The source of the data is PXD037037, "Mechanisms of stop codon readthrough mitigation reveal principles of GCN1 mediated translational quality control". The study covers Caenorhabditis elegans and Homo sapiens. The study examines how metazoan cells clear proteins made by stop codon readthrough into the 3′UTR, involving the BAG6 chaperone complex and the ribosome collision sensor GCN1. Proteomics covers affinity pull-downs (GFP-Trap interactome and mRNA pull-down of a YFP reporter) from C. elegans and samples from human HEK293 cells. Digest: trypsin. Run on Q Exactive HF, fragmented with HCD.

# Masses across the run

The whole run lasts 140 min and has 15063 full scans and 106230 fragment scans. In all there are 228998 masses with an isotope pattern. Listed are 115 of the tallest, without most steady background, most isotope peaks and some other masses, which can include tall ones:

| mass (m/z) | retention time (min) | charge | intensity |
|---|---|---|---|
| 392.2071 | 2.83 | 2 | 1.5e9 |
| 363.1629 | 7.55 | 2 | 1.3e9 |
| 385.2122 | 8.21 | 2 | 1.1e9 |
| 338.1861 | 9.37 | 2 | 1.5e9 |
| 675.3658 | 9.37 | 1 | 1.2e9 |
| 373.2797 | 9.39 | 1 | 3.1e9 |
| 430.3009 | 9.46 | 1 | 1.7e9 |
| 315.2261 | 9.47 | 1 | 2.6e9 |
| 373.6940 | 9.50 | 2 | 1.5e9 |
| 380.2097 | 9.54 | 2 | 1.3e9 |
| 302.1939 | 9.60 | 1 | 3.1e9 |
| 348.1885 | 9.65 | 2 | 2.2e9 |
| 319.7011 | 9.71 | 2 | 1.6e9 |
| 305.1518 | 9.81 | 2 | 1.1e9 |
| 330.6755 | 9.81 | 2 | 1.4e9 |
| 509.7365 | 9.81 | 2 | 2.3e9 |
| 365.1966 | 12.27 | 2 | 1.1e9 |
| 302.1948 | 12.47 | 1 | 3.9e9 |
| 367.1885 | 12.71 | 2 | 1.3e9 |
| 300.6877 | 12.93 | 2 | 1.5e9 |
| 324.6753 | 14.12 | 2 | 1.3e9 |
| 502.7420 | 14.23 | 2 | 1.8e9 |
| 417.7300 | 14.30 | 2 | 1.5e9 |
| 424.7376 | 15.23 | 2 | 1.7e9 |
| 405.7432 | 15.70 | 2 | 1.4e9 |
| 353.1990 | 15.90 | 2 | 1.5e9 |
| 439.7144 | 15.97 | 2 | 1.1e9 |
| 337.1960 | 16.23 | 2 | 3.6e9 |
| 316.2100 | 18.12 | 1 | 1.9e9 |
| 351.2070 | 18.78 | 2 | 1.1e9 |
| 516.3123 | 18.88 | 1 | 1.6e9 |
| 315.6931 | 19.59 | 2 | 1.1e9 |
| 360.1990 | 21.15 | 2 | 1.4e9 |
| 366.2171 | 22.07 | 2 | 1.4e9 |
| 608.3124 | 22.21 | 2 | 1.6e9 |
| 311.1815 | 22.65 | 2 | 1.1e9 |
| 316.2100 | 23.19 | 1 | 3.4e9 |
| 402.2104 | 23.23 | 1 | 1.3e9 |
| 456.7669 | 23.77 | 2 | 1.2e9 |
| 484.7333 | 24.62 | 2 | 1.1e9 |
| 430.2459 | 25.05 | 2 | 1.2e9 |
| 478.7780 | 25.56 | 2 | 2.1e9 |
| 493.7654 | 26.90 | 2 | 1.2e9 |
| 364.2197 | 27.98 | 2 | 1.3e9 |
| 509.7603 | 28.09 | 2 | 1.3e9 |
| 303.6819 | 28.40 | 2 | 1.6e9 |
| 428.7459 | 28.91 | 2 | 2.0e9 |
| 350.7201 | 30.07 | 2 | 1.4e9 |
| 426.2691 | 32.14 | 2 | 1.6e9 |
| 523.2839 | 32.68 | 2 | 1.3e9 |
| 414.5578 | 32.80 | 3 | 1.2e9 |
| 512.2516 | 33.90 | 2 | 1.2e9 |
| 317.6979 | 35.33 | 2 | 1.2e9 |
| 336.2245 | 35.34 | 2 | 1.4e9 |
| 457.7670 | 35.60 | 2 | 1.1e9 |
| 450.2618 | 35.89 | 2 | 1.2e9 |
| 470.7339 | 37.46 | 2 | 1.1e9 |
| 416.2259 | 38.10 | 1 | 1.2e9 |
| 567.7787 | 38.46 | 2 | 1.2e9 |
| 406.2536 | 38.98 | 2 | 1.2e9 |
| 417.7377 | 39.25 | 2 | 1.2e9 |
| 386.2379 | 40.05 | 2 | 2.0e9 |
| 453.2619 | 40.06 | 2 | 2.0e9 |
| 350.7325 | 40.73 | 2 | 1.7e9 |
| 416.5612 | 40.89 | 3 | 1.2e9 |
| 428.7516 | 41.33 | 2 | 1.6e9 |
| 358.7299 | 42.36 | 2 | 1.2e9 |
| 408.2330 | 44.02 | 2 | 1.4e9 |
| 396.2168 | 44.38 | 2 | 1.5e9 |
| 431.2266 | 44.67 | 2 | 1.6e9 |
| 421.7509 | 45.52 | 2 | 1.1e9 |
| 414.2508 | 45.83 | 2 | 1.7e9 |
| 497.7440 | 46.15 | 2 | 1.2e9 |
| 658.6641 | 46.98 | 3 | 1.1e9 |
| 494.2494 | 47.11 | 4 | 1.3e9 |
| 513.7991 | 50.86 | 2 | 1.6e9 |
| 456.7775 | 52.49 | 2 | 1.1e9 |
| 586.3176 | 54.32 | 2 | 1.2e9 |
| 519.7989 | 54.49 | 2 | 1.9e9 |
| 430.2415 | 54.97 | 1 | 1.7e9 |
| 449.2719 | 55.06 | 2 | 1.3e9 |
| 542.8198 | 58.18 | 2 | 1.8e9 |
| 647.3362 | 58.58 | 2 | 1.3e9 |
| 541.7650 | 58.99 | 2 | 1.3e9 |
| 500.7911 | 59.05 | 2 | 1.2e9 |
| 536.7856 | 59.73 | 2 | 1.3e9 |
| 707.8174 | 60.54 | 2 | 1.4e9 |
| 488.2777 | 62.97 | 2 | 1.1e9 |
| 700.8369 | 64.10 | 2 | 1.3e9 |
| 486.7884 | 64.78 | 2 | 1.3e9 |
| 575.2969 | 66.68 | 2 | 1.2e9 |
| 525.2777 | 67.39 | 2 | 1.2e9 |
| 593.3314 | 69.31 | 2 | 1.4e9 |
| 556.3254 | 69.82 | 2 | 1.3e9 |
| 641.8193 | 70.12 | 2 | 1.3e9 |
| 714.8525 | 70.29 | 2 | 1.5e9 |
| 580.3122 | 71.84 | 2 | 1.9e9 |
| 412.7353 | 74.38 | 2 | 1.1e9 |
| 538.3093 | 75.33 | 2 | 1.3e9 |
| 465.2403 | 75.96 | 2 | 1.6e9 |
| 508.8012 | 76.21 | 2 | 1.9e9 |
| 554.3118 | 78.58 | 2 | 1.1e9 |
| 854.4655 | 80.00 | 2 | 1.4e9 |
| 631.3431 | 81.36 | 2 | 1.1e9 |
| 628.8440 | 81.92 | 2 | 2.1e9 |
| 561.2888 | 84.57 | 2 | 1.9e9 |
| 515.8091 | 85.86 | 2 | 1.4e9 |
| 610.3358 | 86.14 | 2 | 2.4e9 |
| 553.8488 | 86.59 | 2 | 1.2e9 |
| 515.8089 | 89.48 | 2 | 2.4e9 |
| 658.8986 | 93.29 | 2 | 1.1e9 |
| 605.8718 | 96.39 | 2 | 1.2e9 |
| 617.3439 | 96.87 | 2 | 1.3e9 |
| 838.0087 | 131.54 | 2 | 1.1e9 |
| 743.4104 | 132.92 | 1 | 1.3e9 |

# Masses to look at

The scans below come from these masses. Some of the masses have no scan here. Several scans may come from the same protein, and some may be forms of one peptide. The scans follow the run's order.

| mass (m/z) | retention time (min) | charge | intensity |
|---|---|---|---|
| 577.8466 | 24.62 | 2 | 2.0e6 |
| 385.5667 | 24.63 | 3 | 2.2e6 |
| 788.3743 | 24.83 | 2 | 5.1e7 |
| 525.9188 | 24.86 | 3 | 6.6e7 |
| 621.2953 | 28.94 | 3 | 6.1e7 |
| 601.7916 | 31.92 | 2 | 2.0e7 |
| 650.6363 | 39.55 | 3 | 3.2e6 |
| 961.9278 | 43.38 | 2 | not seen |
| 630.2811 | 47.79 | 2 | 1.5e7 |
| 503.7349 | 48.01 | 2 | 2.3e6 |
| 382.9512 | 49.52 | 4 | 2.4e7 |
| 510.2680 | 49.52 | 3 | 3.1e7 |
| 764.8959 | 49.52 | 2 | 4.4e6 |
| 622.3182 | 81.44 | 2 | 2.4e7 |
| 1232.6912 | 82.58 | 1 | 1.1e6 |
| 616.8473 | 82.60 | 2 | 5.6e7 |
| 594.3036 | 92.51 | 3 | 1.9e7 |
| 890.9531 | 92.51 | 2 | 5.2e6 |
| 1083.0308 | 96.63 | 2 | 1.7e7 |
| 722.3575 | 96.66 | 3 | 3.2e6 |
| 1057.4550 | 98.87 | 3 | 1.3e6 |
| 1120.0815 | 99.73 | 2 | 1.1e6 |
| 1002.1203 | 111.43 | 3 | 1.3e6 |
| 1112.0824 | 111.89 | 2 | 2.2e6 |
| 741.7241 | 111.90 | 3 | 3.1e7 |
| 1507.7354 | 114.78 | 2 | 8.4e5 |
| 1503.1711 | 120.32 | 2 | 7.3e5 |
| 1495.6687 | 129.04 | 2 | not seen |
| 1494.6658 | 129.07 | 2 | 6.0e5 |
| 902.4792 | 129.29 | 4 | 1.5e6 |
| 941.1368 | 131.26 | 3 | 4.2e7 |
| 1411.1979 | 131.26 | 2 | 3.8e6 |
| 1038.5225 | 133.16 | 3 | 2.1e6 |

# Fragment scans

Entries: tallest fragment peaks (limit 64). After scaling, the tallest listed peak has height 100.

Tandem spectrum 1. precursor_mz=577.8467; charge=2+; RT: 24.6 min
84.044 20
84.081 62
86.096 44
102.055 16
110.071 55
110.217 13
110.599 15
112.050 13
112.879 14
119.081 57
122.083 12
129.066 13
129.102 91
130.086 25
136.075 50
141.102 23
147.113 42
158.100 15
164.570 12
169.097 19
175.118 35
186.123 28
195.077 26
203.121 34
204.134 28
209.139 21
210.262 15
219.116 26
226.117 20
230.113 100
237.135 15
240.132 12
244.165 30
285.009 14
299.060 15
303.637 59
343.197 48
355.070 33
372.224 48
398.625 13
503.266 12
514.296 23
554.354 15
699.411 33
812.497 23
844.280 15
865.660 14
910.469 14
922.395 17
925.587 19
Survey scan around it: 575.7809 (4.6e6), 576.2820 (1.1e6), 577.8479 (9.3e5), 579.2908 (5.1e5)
Matched peaks: 84.044: imm. Q-NH3, 84.081: imm. K-NH3, 86.096: imm. L/I, 129.102: y1-H2O, 130.086: y1-NH3, 147.113: y1, 186.123: y2-H2O, 204.134: y2, 226.117: int. PAG, 230.113: b2, 240.132: int. AAP, 343.197: b3, 372.224: y4, 514.296: y6, 699.411: y7, 812.497: y8, 925.587: y9
Peptide: TQLIK[Carbamidomethyl]AAPAGK, 90%
Source protein: Small ribosomal subunit protein uS7m (MRPS7, Q9Y2R9, Homo sapiens)

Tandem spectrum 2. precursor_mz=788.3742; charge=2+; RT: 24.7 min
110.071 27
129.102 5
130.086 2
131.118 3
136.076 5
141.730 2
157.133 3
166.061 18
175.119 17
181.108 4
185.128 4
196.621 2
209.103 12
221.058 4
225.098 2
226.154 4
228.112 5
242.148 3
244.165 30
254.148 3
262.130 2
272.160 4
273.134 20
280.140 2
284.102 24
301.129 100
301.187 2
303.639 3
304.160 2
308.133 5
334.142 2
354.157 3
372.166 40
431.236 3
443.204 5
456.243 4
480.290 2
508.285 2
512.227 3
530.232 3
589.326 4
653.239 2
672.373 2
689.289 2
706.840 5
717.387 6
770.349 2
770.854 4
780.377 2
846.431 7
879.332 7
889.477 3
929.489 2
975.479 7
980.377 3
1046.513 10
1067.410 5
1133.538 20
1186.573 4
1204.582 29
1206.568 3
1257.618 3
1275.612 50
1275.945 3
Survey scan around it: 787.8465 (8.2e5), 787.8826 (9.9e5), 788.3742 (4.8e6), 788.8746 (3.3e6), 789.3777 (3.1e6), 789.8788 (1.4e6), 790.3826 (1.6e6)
Matched peaks: 110.071: imm. H, 136.076: imm. Y, 175.119: y1, 181.108: int. HA-CO, 209.103: int. HA, 273.134: a2, 280.140: int. HAA, 301.129: b2, 304.160: y2, 354.157: b3-H2O, 372.166: b3, 443.204: b4, 512.227: b5-H2O, 530.232: b5, 589.326: y5, 706.840: y13++, 717.387: y6, 846.431: y7, 975.479: y8, 1046.513: y9, 1133.538: y10, 1186.573: y11-H2O, 1204.582: y11, 1257.618: y12-H2O, 1275.612: y12
Peptide: YHAASAEEQATIER, 99%
Source protein: Small ribosomal subunit protein uS7m (MRPS7, Q9Y2R9, Homo sapiens)

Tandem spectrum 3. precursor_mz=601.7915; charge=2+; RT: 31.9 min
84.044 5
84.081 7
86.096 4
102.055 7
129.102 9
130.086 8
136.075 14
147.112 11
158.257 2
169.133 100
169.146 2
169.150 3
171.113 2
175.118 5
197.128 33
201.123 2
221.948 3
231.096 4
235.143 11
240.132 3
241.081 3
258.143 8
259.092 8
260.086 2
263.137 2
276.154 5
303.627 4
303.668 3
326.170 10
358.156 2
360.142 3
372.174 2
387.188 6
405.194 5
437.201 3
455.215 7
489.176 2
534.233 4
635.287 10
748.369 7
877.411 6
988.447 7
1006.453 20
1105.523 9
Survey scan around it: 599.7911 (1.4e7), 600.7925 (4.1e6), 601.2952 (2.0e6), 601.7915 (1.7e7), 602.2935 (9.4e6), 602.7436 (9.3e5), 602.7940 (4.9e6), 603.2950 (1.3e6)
Matched peaks: 84.044: imm. E-H2O, 84.081: imm. K-NH3, 86.096: imm. L/I, 102.055: imm. E, 129.102: y1-H2O, 130.086: y1-NH3, 147.112: y1, 169.133: a2, 197.128: b2, 231.096: int. TE, 241.081: int. EE-H2O, 258.143: y2-H2O, 259.092: int. EE, 276.154: y2, 326.170: b3, 360.142: int. TEE, 372.174: int. EEL, 387.188: y3-H2O, 405.194: y3, 437.201: b4-H2O, 455.215: b4, 635.287: y5, 748.369: y6, 877.411: y7, 988.447: y8-H2O, 1006.453: y8, 1105.523: y9
Peptide: PVEELTEEEK, 99%
Source protein: Small ribosomal subunit protein uS7m (MRPS7, Q9Y2R9, Homo sapiens)

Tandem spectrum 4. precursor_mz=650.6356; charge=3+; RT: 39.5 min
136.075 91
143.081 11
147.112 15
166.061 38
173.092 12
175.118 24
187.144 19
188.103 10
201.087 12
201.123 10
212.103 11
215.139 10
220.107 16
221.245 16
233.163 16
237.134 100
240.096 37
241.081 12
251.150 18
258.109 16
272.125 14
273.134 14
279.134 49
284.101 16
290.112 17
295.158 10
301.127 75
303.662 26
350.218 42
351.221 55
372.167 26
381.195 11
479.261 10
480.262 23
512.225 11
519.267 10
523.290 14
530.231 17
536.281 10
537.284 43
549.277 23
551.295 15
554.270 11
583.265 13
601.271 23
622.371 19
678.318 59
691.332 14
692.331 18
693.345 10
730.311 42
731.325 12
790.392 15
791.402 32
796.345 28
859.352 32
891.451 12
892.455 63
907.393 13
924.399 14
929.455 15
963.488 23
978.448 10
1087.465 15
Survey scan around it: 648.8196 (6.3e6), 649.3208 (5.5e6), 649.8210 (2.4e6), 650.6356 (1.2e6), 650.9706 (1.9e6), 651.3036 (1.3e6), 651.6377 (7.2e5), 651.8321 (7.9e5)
Compared with scan 2, this peptide measures about 374.15 Da heavier. Shared peaks include that scan's b2, b3 and b5. Shifted by that mass: scan 2's y1 to 549.277 (y4 here), y2 to 678.318 (y5 here), y5 to 963.488 (y8 here).
Matched peaks: 136.075: imm. Y, 273.134: a2, 279.134: y2, 301.127: b2, 372.167: b3, 512.225: b5-H2O, 530.231: b5, 549.277: y4, 583.265: b6-H2O, 601.271: b6, 678.318: y5, 730.311: b7, 791.402: y6, 859.352: b8, 892.455: y7, 963.488: y8
Peptide: YHAASAEEQATIERNPY, 99%
Source protein: Small ribosomal subunit protein uS7m (MRPS7, Q9Y2R9, Homo sapiens)

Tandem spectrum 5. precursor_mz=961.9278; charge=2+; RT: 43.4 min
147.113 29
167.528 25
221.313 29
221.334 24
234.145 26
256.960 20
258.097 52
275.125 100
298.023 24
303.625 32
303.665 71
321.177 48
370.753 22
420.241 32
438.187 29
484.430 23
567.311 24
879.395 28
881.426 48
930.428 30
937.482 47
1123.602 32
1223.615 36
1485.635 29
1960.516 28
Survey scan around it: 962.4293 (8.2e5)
Matched peaks: 147.113: y1, 234.145: y2, 275.125: b2, 321.177: y3, 420.241: y4, 438.187: b3, 567.311: y5, 937.482: y8, 1223.615: y11
Peptide: HHYM[Oxidation]DGQTPC[Carbamidomethyl]LFVSSK, 99%
Source protein: Mitochondrial Rho GTPase 2 (RHOT2, Q8IXI1, Homo sapiens)

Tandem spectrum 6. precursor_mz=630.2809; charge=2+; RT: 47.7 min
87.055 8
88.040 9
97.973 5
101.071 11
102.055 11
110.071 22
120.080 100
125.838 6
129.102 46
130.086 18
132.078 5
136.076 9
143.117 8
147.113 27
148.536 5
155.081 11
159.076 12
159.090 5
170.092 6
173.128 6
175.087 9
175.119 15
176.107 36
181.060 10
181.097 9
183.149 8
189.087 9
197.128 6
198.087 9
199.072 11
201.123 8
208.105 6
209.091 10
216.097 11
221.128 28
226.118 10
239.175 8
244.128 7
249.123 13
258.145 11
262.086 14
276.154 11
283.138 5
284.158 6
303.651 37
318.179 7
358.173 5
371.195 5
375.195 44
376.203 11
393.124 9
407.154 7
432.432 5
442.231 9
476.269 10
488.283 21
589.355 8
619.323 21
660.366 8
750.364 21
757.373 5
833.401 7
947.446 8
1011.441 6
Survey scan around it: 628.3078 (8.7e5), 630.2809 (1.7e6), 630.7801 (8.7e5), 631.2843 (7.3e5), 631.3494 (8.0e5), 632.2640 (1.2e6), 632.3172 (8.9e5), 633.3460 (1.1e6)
Matched peaks: 87.055: imm. N, 120.080: imm. F, 129.102: y1-H2O, 130.086: y1-NH3, 147.113: y1, 221.128: a2, 244.128: y2-NH3, 249.123: b2, 318.179: y3, 358.173: y4-NH3, 375.195: y4, 393.124: int. NM[Oxidation]M, 488.283: y5, 619.323: y6, 750.364: y7, 833.401: y8-CH4SO, 947.446: y9-CH4SO, 1011.441: y9
Peptide: FTNM[Oxidation]MMIGGNK, 98%
Source protein: Small ribosomal subunit protein uS7m (MRPS7, Q9Y2R9, Homo sapiens)

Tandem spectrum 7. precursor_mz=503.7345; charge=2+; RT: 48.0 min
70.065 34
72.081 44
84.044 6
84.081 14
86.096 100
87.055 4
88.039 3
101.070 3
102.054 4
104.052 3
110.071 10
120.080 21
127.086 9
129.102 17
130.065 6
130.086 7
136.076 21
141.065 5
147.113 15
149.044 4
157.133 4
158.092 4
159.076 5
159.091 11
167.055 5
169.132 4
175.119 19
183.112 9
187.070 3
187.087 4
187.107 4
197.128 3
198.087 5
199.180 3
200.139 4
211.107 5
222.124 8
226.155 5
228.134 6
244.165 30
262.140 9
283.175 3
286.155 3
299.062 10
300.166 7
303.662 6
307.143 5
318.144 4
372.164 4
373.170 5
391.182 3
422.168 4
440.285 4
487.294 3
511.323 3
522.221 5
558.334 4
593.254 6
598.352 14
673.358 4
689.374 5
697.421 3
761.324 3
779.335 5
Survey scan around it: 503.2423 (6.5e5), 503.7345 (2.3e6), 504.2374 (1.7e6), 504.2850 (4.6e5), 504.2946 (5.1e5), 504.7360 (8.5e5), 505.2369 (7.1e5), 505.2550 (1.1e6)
Matched peaks: 84.044: imm. E-H2O, 84.081: imm. K-NH3, 86.096: imm. L/I, 87.055: imm. N, 88.039: imm. D, 102.054: imm. E, 104.052: imm. M, 129.102: y1-H2O, 130.086: y1-NH3, 147.113: y1, 159.091: imm. W, 200.139: a2, 211.107: b2-NH3, 228.134: b2, 262.140: y2, 372.164: int. NWA, 373.170: y3-H2O, 391.182: y3, 522.221: y4, 593.254: y5, 761.324: y6-H2O, 779.335: y6
Peptide: INWAMEDK, 99%
Source protein: Thioredoxin-like protein 4A (TXNL4A, P83876, Homo sapiens)

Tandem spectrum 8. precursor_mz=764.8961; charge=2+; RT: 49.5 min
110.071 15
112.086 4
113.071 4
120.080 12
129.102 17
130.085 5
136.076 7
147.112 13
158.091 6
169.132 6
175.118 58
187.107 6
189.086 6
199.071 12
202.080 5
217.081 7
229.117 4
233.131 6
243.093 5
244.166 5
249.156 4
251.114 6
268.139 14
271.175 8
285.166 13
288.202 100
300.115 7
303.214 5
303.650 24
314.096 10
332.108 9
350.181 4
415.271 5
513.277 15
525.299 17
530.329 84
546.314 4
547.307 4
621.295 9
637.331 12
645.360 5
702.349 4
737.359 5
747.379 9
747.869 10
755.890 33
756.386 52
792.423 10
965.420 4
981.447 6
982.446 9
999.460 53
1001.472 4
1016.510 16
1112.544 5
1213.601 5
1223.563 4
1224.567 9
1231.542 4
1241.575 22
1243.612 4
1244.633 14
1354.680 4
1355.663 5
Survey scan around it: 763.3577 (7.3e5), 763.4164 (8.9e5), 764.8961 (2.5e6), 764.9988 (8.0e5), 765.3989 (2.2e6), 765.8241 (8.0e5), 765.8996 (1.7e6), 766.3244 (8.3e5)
Matched peaks: 110.071: imm. H, 112.086: imm. R-NH3, 120.080: imm. F, 158.091: y1-NH3, 175.118: y1, 189.086: int. ES-CO, 199.071: int. ES-H2O, 217.081: int. ES, 229.117: int. VE, 268.139: b2-NH3, 271.175: y2-NH3, 285.166: b2, 288.202: y2, 513.277: b4, 530.329: y4, 621.295: b10++, 645.360: y5, 737.359: b6, 755.890: p-H2O++, 756.386: p-NH3++, 792.423: y6, 981.447: b8-H2O, 982.446: b8-NH3, 999.460: b8, 1016.510: y8, 1112.544: b9, 1223.563: b10-H2O, 1224.567: b10-NH3, 1241.575: b10, 1244.633: y10, 1354.680: b11
Peptide: QRVESHFDLELR, 99%
Source protein: Pre-mRNA-processing-splicing factor 8 (PRPF8, Q6P2Q9, Homo sapiens) (or a close relative)

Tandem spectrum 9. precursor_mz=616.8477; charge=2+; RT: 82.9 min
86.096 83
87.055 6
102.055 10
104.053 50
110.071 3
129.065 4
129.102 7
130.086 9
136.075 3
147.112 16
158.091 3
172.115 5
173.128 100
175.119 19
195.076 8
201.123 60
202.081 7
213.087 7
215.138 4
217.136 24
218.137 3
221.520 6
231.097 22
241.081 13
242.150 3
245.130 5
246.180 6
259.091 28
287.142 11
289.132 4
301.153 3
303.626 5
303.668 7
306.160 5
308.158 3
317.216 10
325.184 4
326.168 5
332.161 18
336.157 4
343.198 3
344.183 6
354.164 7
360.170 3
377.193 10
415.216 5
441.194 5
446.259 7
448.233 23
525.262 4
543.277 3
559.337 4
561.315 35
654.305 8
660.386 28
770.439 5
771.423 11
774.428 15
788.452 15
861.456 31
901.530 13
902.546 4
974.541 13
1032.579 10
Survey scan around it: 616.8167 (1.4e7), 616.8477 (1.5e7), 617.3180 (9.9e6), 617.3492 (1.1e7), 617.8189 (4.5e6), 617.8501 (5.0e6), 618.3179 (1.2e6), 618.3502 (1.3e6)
Matched peaks: 86.096: imm. L/I, 102.055: imm. E, 104.053: imm. M, 129.102: y1-H2O, 130.086: y1-NH3, 147.112: y1, 173.128: a2, 201.123: b2, 215.138: int. TL, 217.136: int. LM-CO, 242.150: int. IQ, 245.130: int. LM, 246.180: y2, 317.216: y3, 325.184: int. IQT-H2O, 326.168: int. TLE-H2O, 332.161: b3, 343.198: int. IQT, 344.183: int. TLE, 415.216: int. TLEA, 446.259: y4, 559.337: y5, 660.386: y6, 770.439: y7-H2O, 771.423: y7-NH3, 788.452: y7, 901.530: y8, 1032.579: y9
Peptide: SLMIQTLEAVK, 99%
Source protein: Small ribosomal subunit protein uS7m (MRPS7, Q9Y2R9, Homo sapiens)
Probable second peptide in the scan: EELSNVLAAMR, charge 2, m/z 616.82; its peaks: 175.119: y1, 259.091: b2, 306.160: y2, 377.193: y3, 448.233: y4, 561.315: y5, 774.428: y7, 861.456: y8, 974.541: y9

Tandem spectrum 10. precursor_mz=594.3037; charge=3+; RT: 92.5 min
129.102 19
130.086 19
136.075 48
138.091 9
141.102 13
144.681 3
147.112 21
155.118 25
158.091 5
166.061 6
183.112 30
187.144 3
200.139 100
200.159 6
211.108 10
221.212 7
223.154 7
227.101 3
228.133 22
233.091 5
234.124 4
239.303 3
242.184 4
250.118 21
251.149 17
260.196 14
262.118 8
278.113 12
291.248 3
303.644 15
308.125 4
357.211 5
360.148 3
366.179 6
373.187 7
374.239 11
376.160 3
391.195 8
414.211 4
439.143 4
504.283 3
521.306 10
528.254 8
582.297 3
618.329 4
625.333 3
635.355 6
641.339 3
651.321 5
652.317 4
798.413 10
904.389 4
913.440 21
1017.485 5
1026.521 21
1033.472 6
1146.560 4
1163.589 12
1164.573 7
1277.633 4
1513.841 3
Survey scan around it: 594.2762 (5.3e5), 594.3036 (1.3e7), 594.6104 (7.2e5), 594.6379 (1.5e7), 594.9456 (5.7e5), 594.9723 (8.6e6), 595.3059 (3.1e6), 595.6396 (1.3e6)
Matched peaks: 129.102: y1-H2O, 130.086: y1-NH3, 136.075: imm. Y, 147.112: y1, 200.139: a2, 211.108: b2-NH3, 223.154: int. LH-CO, 228.133: b2, 234.124: int. NF-CO, 242.184: y2-H2O, 250.118: int. NY-CO, 251.149: int. LH, 260.196: y2, 262.118: int. NF, 278.113: int. NY, 357.211: y3-NH3, 366.179: int. HLD, 374.239: y3, 376.160: int. NFN, 391.195: y6-NH3++, 414.211: int. YLH, 504.283: y4-NH3, 521.306: y4, 528.254: int. NYLH, 582.297: y9++, 618.329: b5, 635.355: y5, 798.413: y6, 913.440: y7, 1026.521: y8, 1146.560: b9, 1163.589: y9
Peptide: NLNYLHLDYNFNLK, 98%
Source protein: Pre-mRNA-processing-splicing factor 8 (PRPF8, Q6P2Q9, Homo sapiens) (or a close relative)

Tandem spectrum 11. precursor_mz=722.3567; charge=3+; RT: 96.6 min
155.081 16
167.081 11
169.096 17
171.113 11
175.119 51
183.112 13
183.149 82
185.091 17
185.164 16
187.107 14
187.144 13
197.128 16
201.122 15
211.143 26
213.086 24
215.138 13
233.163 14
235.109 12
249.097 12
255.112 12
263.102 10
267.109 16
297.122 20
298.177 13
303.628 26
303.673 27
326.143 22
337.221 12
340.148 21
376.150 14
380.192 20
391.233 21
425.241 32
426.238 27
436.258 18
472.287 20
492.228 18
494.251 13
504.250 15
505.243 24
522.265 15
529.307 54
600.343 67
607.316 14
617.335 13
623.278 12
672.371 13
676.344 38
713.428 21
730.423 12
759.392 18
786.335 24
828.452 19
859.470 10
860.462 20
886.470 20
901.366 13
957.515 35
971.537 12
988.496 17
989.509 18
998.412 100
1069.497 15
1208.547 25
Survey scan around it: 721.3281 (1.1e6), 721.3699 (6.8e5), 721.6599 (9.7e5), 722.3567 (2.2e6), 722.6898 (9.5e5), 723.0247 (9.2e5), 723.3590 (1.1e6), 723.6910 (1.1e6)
Matched peaks: 155.081: b2, 303.628: y5-NH3++, 326.143: b4, 376.150: int. PDY, 436.258: int. PGPLA, 492.228: y4, 504.250: b6-H2O, 505.243: b6-NH3, 522.265: b6, 623.278: y5, 676.344: b8, 786.335: y6, 886.470: b10, 901.366: y7, 957.515: b11, 998.412: y8, 1208.547: y10
Peptide: GPGNPVPGPLAPLPDYMSEEK, 99%
Source protein: Pre-mRNA-processing-splicing factor 8 (PRPF8, Q6P2Q9, Homo sapiens)

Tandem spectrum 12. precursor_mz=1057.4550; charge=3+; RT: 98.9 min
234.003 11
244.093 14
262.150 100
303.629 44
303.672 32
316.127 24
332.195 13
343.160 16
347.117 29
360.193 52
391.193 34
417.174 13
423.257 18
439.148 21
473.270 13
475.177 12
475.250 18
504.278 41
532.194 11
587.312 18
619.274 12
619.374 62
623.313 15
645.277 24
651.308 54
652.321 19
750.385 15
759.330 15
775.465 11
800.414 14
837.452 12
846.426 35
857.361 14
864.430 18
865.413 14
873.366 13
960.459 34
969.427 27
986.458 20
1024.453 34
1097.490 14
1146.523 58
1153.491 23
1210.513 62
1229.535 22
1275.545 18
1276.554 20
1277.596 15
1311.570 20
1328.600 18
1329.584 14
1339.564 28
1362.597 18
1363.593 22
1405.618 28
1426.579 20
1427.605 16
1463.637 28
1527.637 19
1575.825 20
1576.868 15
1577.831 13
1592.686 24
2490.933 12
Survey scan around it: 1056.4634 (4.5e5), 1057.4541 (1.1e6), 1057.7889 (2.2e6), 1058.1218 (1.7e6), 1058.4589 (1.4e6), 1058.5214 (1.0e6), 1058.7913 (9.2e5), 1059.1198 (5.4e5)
Matched peaks: 244.093: int. QD, 262.150: y2, 316.127: int. WE, 343.160: int. QDV, 347.117: b2, 360.193: int. VM[Oxidation]L, 391.193: y3, 417.174: int. WET, 475.177: b3, 504.278: y4, 532.194: b4, 587.312: y5-CH4SO, 645.277: b5, 651.308: y5, 750.385: y6, 759.330: b6, 846.426: y7-H2O, 864.430: y7, 873.366: b7, 960.459: y8-CH4SO, 969.427: b8-NH3, 986.458: b8, 1024.453: y8, 1097.490: b9-NH3, 1146.523: y10-CH4SO, 1153.491: y9, 1210.513: y10, 1229.535: b10, 1311.570: b11-NH3, 1328.600: b11, 1339.564: y11, 1362.597: y12-CH4SO, 1363.593: y12-CH4SO isotope, 1426.579: y12, 1463.637: y13-CH4SO, 1527.637: y13, 1592.686: y14-CH4SO
Peptide: WC[Carbamidomethyl]QGINNLQDVWETSEGEC[Carbamidomethyl]NVM[Oxidation]LESR, 99%
Source protein: Pre-mRNA-processing-splicing factor 8 (PRPF8, Q6P2Q9, Homo sapiens)

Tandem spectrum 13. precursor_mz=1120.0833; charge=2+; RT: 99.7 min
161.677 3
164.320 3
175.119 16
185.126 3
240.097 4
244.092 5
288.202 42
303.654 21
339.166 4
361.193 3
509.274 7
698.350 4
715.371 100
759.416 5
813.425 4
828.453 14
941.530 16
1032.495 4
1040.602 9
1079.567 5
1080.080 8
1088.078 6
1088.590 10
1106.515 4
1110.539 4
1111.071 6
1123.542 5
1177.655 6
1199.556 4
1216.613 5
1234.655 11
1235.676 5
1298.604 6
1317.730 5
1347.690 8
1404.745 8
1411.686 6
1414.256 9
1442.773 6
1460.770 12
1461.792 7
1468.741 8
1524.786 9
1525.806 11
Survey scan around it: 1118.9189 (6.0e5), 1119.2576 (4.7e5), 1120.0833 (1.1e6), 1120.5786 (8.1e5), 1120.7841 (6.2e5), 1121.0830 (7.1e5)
Matched peaks: 175.119: y1, 288.202: y2, 339.166: b4-H2O, 509.274: b6-H2O, 698.350: y6-NH3, 715.371: y6, 828.453: y7, 941.530: y8, 1040.602: y9, 1088.078: p-CH4SO++, 1111.071: p-H2O++, 1177.655: y10, 1199.556: b12, 1298.604: b13, 1404.745: y13-CH4SO, 1411.686: b14, 1468.741: y13, 1524.786: b15
Peptide: EIGGLGMLSM[Oxidation]GHVLIPQSDLR, 45%; ELGGLGMLSM[Oxidation]GHVLIPQSDLR, 45%; other, 10%
Leucine and isoleucine cannot be told apart here.
Source protein: Pre-mRNA-processing-splicing factor 8 (PRPF8, Q6P2Q9, Homo sapiens) (or a close relative)

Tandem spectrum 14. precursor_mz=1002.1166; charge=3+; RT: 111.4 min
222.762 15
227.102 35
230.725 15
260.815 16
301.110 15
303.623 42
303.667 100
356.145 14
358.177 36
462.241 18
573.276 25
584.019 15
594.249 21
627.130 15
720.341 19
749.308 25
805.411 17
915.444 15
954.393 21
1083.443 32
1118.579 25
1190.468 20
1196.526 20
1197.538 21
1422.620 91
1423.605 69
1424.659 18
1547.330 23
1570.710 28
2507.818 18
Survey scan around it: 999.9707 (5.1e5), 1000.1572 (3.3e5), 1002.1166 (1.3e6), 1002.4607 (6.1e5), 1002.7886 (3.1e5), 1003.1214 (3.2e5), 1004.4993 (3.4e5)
Matched peaks: 301.110: b4-H2O, 358.177: int. PIM[Oxidation], 594.249: y5, 749.308: b8, 954.393: y8, 1083.443: y9, 1196.526: y10, 1197.538: y10 isotope, 1422.620: y12
Peptide: SGSSMEAVLPIM[Oxidation]SQFPEIETC[Carbamidomethyl]VEC[Carbamidomethyl]SAK via the M+1 peak, 55%; other, 45%
Source protein: Mitochondrial Rho GTPase 2 (RHOT2, Q8IXI1, Homo sapiens), if the peptide is right

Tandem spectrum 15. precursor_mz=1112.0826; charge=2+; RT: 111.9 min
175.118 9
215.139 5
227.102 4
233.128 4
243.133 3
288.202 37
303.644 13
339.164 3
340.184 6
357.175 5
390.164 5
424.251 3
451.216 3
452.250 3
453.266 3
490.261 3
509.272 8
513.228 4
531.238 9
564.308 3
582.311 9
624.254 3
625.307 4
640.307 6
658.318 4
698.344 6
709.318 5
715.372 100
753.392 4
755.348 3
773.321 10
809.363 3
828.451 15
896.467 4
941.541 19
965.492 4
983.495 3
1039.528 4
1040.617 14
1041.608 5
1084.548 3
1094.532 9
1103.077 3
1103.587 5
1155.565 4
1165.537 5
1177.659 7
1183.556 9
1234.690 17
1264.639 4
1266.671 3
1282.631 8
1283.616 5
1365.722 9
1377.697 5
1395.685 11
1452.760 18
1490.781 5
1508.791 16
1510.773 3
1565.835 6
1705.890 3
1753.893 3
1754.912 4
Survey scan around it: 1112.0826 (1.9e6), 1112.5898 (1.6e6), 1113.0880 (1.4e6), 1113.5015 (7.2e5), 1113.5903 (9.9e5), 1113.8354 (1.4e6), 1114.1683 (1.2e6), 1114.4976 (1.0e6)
Matched peaks: 175.118: y1, 215.139: a2, 243.133: b2, 288.202: y2, 339.164: b4-H2O, 357.175: b4, 452.250: b5-H2O, 490.261: y4, 509.272: b6-H2O, 640.307: b7-H2O, 658.318: b7, 698.344: y6-NH3, 715.372: y6, 753.392: b8-H2O, 828.451: y7, 941.541: y8, 1040.617: y9, 1103.077: p-H2O++, 1103.587: p-NH3++, 1155.565: a12, 1165.537: b12-H2O, 1177.659: y10, 1183.556: b12, 1234.690: y11, 1282.631: b13, 1365.722: y12, 1377.697: b14-H2O, 1395.685: b14, 1452.760: y13, 1490.781: b15-H2O, 1508.791: b15, 1565.835: y14, 1753.893: y16
Peptide: EIGGLGMLSMGHVLIPQSDLR, 50%; ELGGLGMLSMGHVLIPQSDLR, 50%
Leucine and isoleucine cannot be told apart here.
Source protein: Pre-mRNA-processing-splicing factor 8 (PRPF8, Q6P2Q9, Homo sapiens) (or a close relative)

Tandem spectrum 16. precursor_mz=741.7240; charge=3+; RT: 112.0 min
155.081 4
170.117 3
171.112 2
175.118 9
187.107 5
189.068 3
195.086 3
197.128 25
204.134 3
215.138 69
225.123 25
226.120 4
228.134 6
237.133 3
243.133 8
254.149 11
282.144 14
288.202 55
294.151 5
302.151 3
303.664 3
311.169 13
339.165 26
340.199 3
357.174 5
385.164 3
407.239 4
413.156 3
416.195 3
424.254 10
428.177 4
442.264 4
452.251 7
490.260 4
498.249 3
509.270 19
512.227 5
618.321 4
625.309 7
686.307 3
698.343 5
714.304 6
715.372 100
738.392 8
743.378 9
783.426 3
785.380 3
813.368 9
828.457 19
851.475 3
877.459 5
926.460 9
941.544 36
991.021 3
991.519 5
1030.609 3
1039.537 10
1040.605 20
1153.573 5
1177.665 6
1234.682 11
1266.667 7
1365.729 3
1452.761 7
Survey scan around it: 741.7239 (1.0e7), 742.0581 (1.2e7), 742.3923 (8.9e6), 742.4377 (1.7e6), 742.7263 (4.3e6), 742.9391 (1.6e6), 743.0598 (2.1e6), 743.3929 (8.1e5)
Matched peaks: 171.112: int. IG, 175.118: y1, 189.068: int. GM, 195.086: int. GH, 215.138: a2, 225.123: b2-H2O, 226.120: int. PQ, 228.134: int. IGG, 237.133: int. HV, 243.133: b2, 282.144: b3-H2O, 288.202: y2, 302.151: int. LGM, 339.165: b4-H2O, 357.174: b4, 407.239: int. GHVL, 413.156: int. SMGH, 428.177: int. PQSD, 452.251: b5-H2O, 490.260: y4, 509.270: b6-H2O, 618.321: y5, 698.343: y6-NH3, 715.372: y6, 783.426: y14++, 828.457: y7, 877.459: y16++, 941.544: y8, 991.021: y19++, 991.519: y19++ isotope, 1040.605: y9, 1177.665: y10, 1234.682: y11, 1365.729: y12, 1452.761: y13
Peptide: EIGGLGMLSMGHVLIPQSDLR, 50%; ELGGLGMLSMGHVLIPQSDLR, 50%
Leucine and isoleucine cannot be told apart here.
Source protein: Pre-mRNA-processing-splicing factor 8 (PRPF8, Q6P2Q9, Homo sapiens) (or a close relative)

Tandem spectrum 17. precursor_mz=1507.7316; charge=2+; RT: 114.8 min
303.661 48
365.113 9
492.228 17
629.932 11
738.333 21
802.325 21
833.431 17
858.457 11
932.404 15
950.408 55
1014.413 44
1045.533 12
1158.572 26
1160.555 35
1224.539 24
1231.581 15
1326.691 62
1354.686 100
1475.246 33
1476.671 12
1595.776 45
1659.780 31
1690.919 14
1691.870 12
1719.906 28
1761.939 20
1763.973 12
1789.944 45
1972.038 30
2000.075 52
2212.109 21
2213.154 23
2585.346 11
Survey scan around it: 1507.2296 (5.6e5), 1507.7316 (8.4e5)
Matched peaks: none
Peptide: no reliable match

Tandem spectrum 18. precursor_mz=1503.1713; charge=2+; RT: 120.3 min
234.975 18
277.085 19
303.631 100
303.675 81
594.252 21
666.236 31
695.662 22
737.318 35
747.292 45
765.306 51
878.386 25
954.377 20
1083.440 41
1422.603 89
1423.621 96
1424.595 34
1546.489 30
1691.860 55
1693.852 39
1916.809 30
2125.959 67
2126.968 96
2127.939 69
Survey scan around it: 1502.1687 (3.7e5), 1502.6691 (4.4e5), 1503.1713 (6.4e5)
Matched peaks: 594.252: y5, 666.236: b7, 747.292: b8-H2O, 765.306: b8, 878.386: b9, 1083.440: y9, 2125.959: y18, 2126.968: y18 isotope
Peptide: SGSSM[Oxidation]EAVLPIMSQFPEIETC[Carbamidomethyl]VEC[Carbamidomethyl]SAK via the M+2 peak, 50%; SGSSM[Oxidation]EAVLPIMSQ[Deamidated]FPEIETC[Carbamidomethyl]VEC[Carbamidomethyl]SAK via the M+1 peak, 10%; other, 40%
Either deamidation, or the instrument picked a heavier isotope.
Source protein: Mitochondrial Rho GTPase 2 (RHOT2, Q8IXI1, Homo sapiens), if the peptide is right

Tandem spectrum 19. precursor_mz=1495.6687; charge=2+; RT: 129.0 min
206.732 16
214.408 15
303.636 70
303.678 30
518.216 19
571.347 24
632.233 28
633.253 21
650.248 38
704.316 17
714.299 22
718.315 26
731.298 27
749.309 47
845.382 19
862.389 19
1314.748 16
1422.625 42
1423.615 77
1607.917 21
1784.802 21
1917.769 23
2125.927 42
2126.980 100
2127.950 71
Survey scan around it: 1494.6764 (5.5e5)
Matched peaks: 632.233: b7-H2O, 650.248: b7, 731.298: b8-H2O, 749.309: b8, 862.389: b9, 1422.625: y12, 1784.802: y15, 2125.927: y18
Peptide: SGSSMEAVLPIMSQFPEIETC[Carbamidomethyl]VEC[Carbamidomethyl]SAK via the M+3 peak, 60%; other, 40%
Source protein: Mitochondrial Rho GTPase 2 (RHOT2, Q8IXI1, Homo sapiens), if the peptide is right

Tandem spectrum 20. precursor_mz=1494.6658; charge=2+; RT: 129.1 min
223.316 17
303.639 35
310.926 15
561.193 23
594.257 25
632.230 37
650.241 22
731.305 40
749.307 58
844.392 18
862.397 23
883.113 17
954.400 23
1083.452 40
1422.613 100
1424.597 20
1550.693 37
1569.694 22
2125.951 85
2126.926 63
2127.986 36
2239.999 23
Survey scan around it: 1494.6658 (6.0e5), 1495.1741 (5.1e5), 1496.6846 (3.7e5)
Matched peaks: 561.193: b6-H2O, 594.257: y5, 632.230: b7-H2O, 650.241: b7, 731.305: b8-H2O, 749.307: b8, 844.392: b9-H2O, 862.397: b9, 954.400: y8, 1083.452: y9, 1422.613: y12, 1569.694: y13, 2126.926: y18, 2239.999: y19
Peptide: SGSSMEAVLPIMSQ[Deamidated]FPEIETC[Carbamidomethyl]VEC[Carbamidomethyl]SAK, 65%; SGSSMEAVLPIMSQFPEIETC[Carbamidomethyl]VEC[Carbamidomethyl]SAK via the M+1 peak, 20%
Either deamidation, or the instrument picked a heavier isotope.
Source protein: Mitochondrial Rho GTPase 2 (RHOT2, Q8IXI1, Homo sapiens)

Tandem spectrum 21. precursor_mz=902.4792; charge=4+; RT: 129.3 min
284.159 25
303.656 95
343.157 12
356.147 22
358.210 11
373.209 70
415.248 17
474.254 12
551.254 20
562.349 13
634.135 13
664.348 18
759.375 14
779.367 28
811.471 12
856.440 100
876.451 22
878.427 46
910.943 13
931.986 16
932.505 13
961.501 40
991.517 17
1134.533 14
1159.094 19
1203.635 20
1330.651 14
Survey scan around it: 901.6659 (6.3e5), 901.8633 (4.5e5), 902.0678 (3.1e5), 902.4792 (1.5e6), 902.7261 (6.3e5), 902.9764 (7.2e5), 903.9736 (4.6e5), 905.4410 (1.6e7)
Matched peaks: 284.159: b3-H2O, 373.209: y3, 415.248: b4, 474.254: y4, 759.375: y7, 856.440: y8, 931.986: y17++, 1159.094: y21++
Peptide: TSLILSLVGEEFPEEVPPRAEEITIPADVTPEK via the M+1 peak, 60%; other, 40%
Source protein: Mitochondrial Rho GTPase 2 (RHOT2, Q8IXI1, Homo sapiens), if the peptide is right

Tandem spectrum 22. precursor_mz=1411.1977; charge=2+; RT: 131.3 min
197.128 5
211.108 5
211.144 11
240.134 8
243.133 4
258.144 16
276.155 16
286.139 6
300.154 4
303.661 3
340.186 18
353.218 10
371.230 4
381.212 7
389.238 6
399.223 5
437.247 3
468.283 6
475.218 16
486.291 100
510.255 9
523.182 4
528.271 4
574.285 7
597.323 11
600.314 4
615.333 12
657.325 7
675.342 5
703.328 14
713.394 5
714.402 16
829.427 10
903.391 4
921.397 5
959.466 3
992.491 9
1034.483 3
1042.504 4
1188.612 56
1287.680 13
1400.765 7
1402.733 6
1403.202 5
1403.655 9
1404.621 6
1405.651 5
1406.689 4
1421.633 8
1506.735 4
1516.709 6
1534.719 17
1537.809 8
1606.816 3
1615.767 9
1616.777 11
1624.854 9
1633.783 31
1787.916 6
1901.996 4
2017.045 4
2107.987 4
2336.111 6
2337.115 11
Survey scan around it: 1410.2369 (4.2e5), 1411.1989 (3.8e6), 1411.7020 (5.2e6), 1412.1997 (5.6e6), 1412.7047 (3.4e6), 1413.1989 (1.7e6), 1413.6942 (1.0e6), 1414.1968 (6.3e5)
Matched peaks: 197.128: int. VP, 211.108: b2-H2O, 211.144: int. PL, 243.133: int. IE, 258.144: a3, 276.155: y2, 286.139: b3, 300.154: int. GIE, 340.186: int. EPL, 371.230: y3-H2O, 381.212: b4-H2O, 389.238: y3, 399.223: b4, 437.247: int. SHLV, 468.283: y4-H2O, 475.218: int. PVYD, 486.291: y4, 510.255: b5-H2O, 523.182: int. EFMD, 574.285: int. PVYDV, 597.323: y5-H2O, 615.333: y5, 657.325: b6-H2O, 703.328: int. PVYDVE, 714.402: y6, 829.427: y7, 903.391: b8-H2O, 921.397: b8, 992.491: y8, 1034.483: b9, 1188.612: y10, 1287.680: y11, 1400.765: y12, 1421.633: b12, 1506.735: a13, 1516.709: b13-H2O, 1534.719: b13, 1537.809: y13, 1615.767: b14-H2O, 1616.777: b14-H2O isotope, 1624.854: y14, 1633.783: b14, 1787.916: y15, 2107.987: b18, 2336.111: b20, 2337.115: b20 isotope
Peptide: EVGIEFMDLYSHLVPVYDVEPLEK, 99%
Source protein: Pre-mRNA-processing-splicing factor 8 (PRPF8, Q6P2Q9, Homo sapiens)

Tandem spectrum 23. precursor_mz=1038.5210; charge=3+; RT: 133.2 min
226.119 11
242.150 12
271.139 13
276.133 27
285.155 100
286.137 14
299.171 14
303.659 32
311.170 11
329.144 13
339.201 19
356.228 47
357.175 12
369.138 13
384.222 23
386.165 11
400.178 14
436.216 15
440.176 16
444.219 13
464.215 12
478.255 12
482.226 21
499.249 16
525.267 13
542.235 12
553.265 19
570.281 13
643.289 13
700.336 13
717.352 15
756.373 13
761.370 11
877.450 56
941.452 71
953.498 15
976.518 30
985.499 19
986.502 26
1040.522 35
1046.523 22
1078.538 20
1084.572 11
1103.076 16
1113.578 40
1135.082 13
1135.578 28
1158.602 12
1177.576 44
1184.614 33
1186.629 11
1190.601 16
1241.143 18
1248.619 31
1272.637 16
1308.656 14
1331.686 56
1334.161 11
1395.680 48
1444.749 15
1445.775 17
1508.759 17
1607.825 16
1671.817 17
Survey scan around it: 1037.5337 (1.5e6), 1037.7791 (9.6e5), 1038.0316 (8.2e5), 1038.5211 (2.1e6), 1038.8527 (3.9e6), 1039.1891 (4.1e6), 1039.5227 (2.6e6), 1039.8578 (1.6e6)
Matched peaks: 242.150: int. QL, 271.139: int. GNV, 276.133: int. FQ, 285.155: b3, 286.137: int. VDA, 299.171: int. GLQ, 329.144: int. NVD, 356.228: a4, 357.175: int. LADG, 384.222: b4, 386.165: int. GNVD, 482.226: b5-NH3, 499.249: b5, 542.235: y4, 553.265: b6-NH3, 570.281: b6, 643.289: y5, 700.336: b7-NH3, 717.352: b7, 756.373: y6, 877.450: y8-CH4SO, 941.452: y8, 953.498: y17-CH4SO++, 976.518: y9-CH4SO, 985.499: y17++, 1040.522: y9, 1078.538: y19++, 1103.076: y20-CH4SO++, 1113.578: y10-CH4SO, 1135.082: y20++, 1135.578: y20++ isotope, 1177.576: y10, 1184.614: y11-CH4SO, 1190.601: y21-NH3++, 1248.619: y11, 1272.637: y22++, 1331.686: y12-CH4SO, 1395.680: y12, 1508.759: y13, 1607.825: y14-CH4SO, 1671.817: y14
Peptide: LGNVDAFQLADGLQYIFAHVGQLTGM[Oxidation]YR, 99%
Source protein: Pre-mRNA-processing-splicing factor 8 (PRPF8, Q6P2Q9, Homo sapiens)

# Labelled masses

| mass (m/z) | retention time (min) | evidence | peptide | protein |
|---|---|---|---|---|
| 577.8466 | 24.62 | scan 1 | TQLIK[Carbamidomethyl]AAPAGK | MRPS7 |
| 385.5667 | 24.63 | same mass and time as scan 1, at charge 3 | TQLIK[Carbamidomethyl]AAPAGK | MRPS7 |
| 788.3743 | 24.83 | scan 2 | YHAASAEEQATIER | MRPS7 |
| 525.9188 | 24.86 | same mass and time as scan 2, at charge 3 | YHAASAEEQATIER | MRPS7 |
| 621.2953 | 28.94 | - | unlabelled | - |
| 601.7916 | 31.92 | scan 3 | PVEELTEEEK | MRPS7 |
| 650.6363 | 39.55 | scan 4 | YHAASAEEQATIERNPY | MRPS7 |
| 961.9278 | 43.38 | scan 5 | HHYM[Oxidation]DGQTPC[Carbamidomethyl]LFVSSK | RHOT2 |
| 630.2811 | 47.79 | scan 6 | FTNM[Oxidation]MMIGGNK | MRPS7 |
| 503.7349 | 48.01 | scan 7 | INWAMEDK | TXNL4A |
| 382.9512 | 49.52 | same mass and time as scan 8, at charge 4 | QRVESHFDLELR | PRPF8 (or a close relative) |
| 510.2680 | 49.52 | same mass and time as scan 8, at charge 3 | QRVESHFDLELR | PRPF8 (or a close relative) |
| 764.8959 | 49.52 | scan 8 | QRVESHFDLELR | PRPF8 (or a close relative) |
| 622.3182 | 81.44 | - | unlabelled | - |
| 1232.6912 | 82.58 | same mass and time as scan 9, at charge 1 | SLMIQTLEAVK | MRPS7 |
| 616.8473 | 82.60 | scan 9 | SLMIQTLEAVK | MRPS7 |
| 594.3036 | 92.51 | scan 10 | NLNYLHLDYNFNLK | PRPF8 (or a close relative) |
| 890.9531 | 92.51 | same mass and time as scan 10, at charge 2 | NLNYLHLDYNFNLK | PRPF8 (or a close relative) |
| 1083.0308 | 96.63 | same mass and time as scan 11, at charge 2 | GPGNPVPGPLAPLPDYMSEEK | PRPF8 |
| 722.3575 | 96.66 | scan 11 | GPGNPVPGPLAPLPDYMSEEK | PRPF8 |
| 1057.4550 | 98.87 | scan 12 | WC[Carbamidomethyl]QGINNLQDVWETSEGEC[Carbamidomethyl]NVM[Oxidation]LESR | PRPF8 |
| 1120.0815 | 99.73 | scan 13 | EIGGLGMLSM[Oxidation]GHVLIPQSDLR (I or L uncertain) | PRPF8 (or a close relative) |
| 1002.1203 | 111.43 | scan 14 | SGSSMEAVLPIM[Oxidation]SQFPEIETC[Carbamidomethyl]VEC[Carbamidomethyl]SAK via the M+1 peak (uncertain) | RHOT2, if the peptide is right |
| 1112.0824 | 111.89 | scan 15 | EIGGLGMLSMGHVLIPQSDLR (I or L uncertain) | PRPF8 (or a close relative) |
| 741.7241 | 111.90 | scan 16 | EIGGLGMLSMGHVLIPQSDLR (I or L uncertain) | PRPF8 (or a close relative) |
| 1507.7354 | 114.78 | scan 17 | unlabelled | - |
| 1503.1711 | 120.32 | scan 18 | SGSSM[Oxidation]EAVLPIMSQFPEIETC[Carbamidomethyl]VEC[Carbamidomethyl]SAK via the M+2 peak (uncertain) | RHOT2, if the peptide is right |
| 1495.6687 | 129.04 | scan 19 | SGSSMEAVLPIMSQFPEIETC[Carbamidomethyl]VEC[Carbamidomethyl]SAK via the M+3 peak (uncertain) | RHOT2, if the peptide is right |
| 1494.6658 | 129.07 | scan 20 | SGSSMEAVLPIMSQ[Deamidated]FPEIETC[Carbamidomethyl]VEC[Carbamidomethyl]SAK (uncertain) | RHOT2 |
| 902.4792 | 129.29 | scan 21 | TSLILSLVGEEFPEEVPPRAEEITIPADVTPEK via the M+1 peak (uncertain) | RHOT2, if the peptide is right |
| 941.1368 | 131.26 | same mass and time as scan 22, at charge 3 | EVGIEFMDLYSHLVPVYDVEPLEK | PRPF8 |
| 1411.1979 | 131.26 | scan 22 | EVGIEFMDLYSHLVPVYDVEPLEK | PRPF8 |
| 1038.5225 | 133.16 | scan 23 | LGNVDAFQLADGLQYIFAHVGQLTGM[Oxidation]YR | PRPF8 |

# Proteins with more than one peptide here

- Scans 1, 2, 3, 4, 6 and 9: 6 peptides of Small ribosomal subunit protein uS7m (MRPS7, Q9Y2R9, Homo sapiens). These scans cover residues 54-63, 71-81, 94-104, 109-119 and 126-142 of its 242 residues.
- Scans 5 and 20: 2 peptides of Mitochondrial Rho GTPase 2 (RHOT2, Q8IXI1, Homo sapiens). These scans cover residues 124-150 and 510-525 of its 618 residues. Scans 14, 18, 19 and 21 may belong here too.
- Scans 8, 10, 11, 12, 13, 15, 16, 22 and 23: 7 peptides of Pre-mRNA-processing-splicing factor 8 (PRPF8, Q6P2Q9, Homo sapiens). These scans cover residues 9-29, 512-525, 566-593, 675-686, 893-916, 955-980 and 1321-1341 of its 2335 residues. 3 of the peptides could also come from a close relative.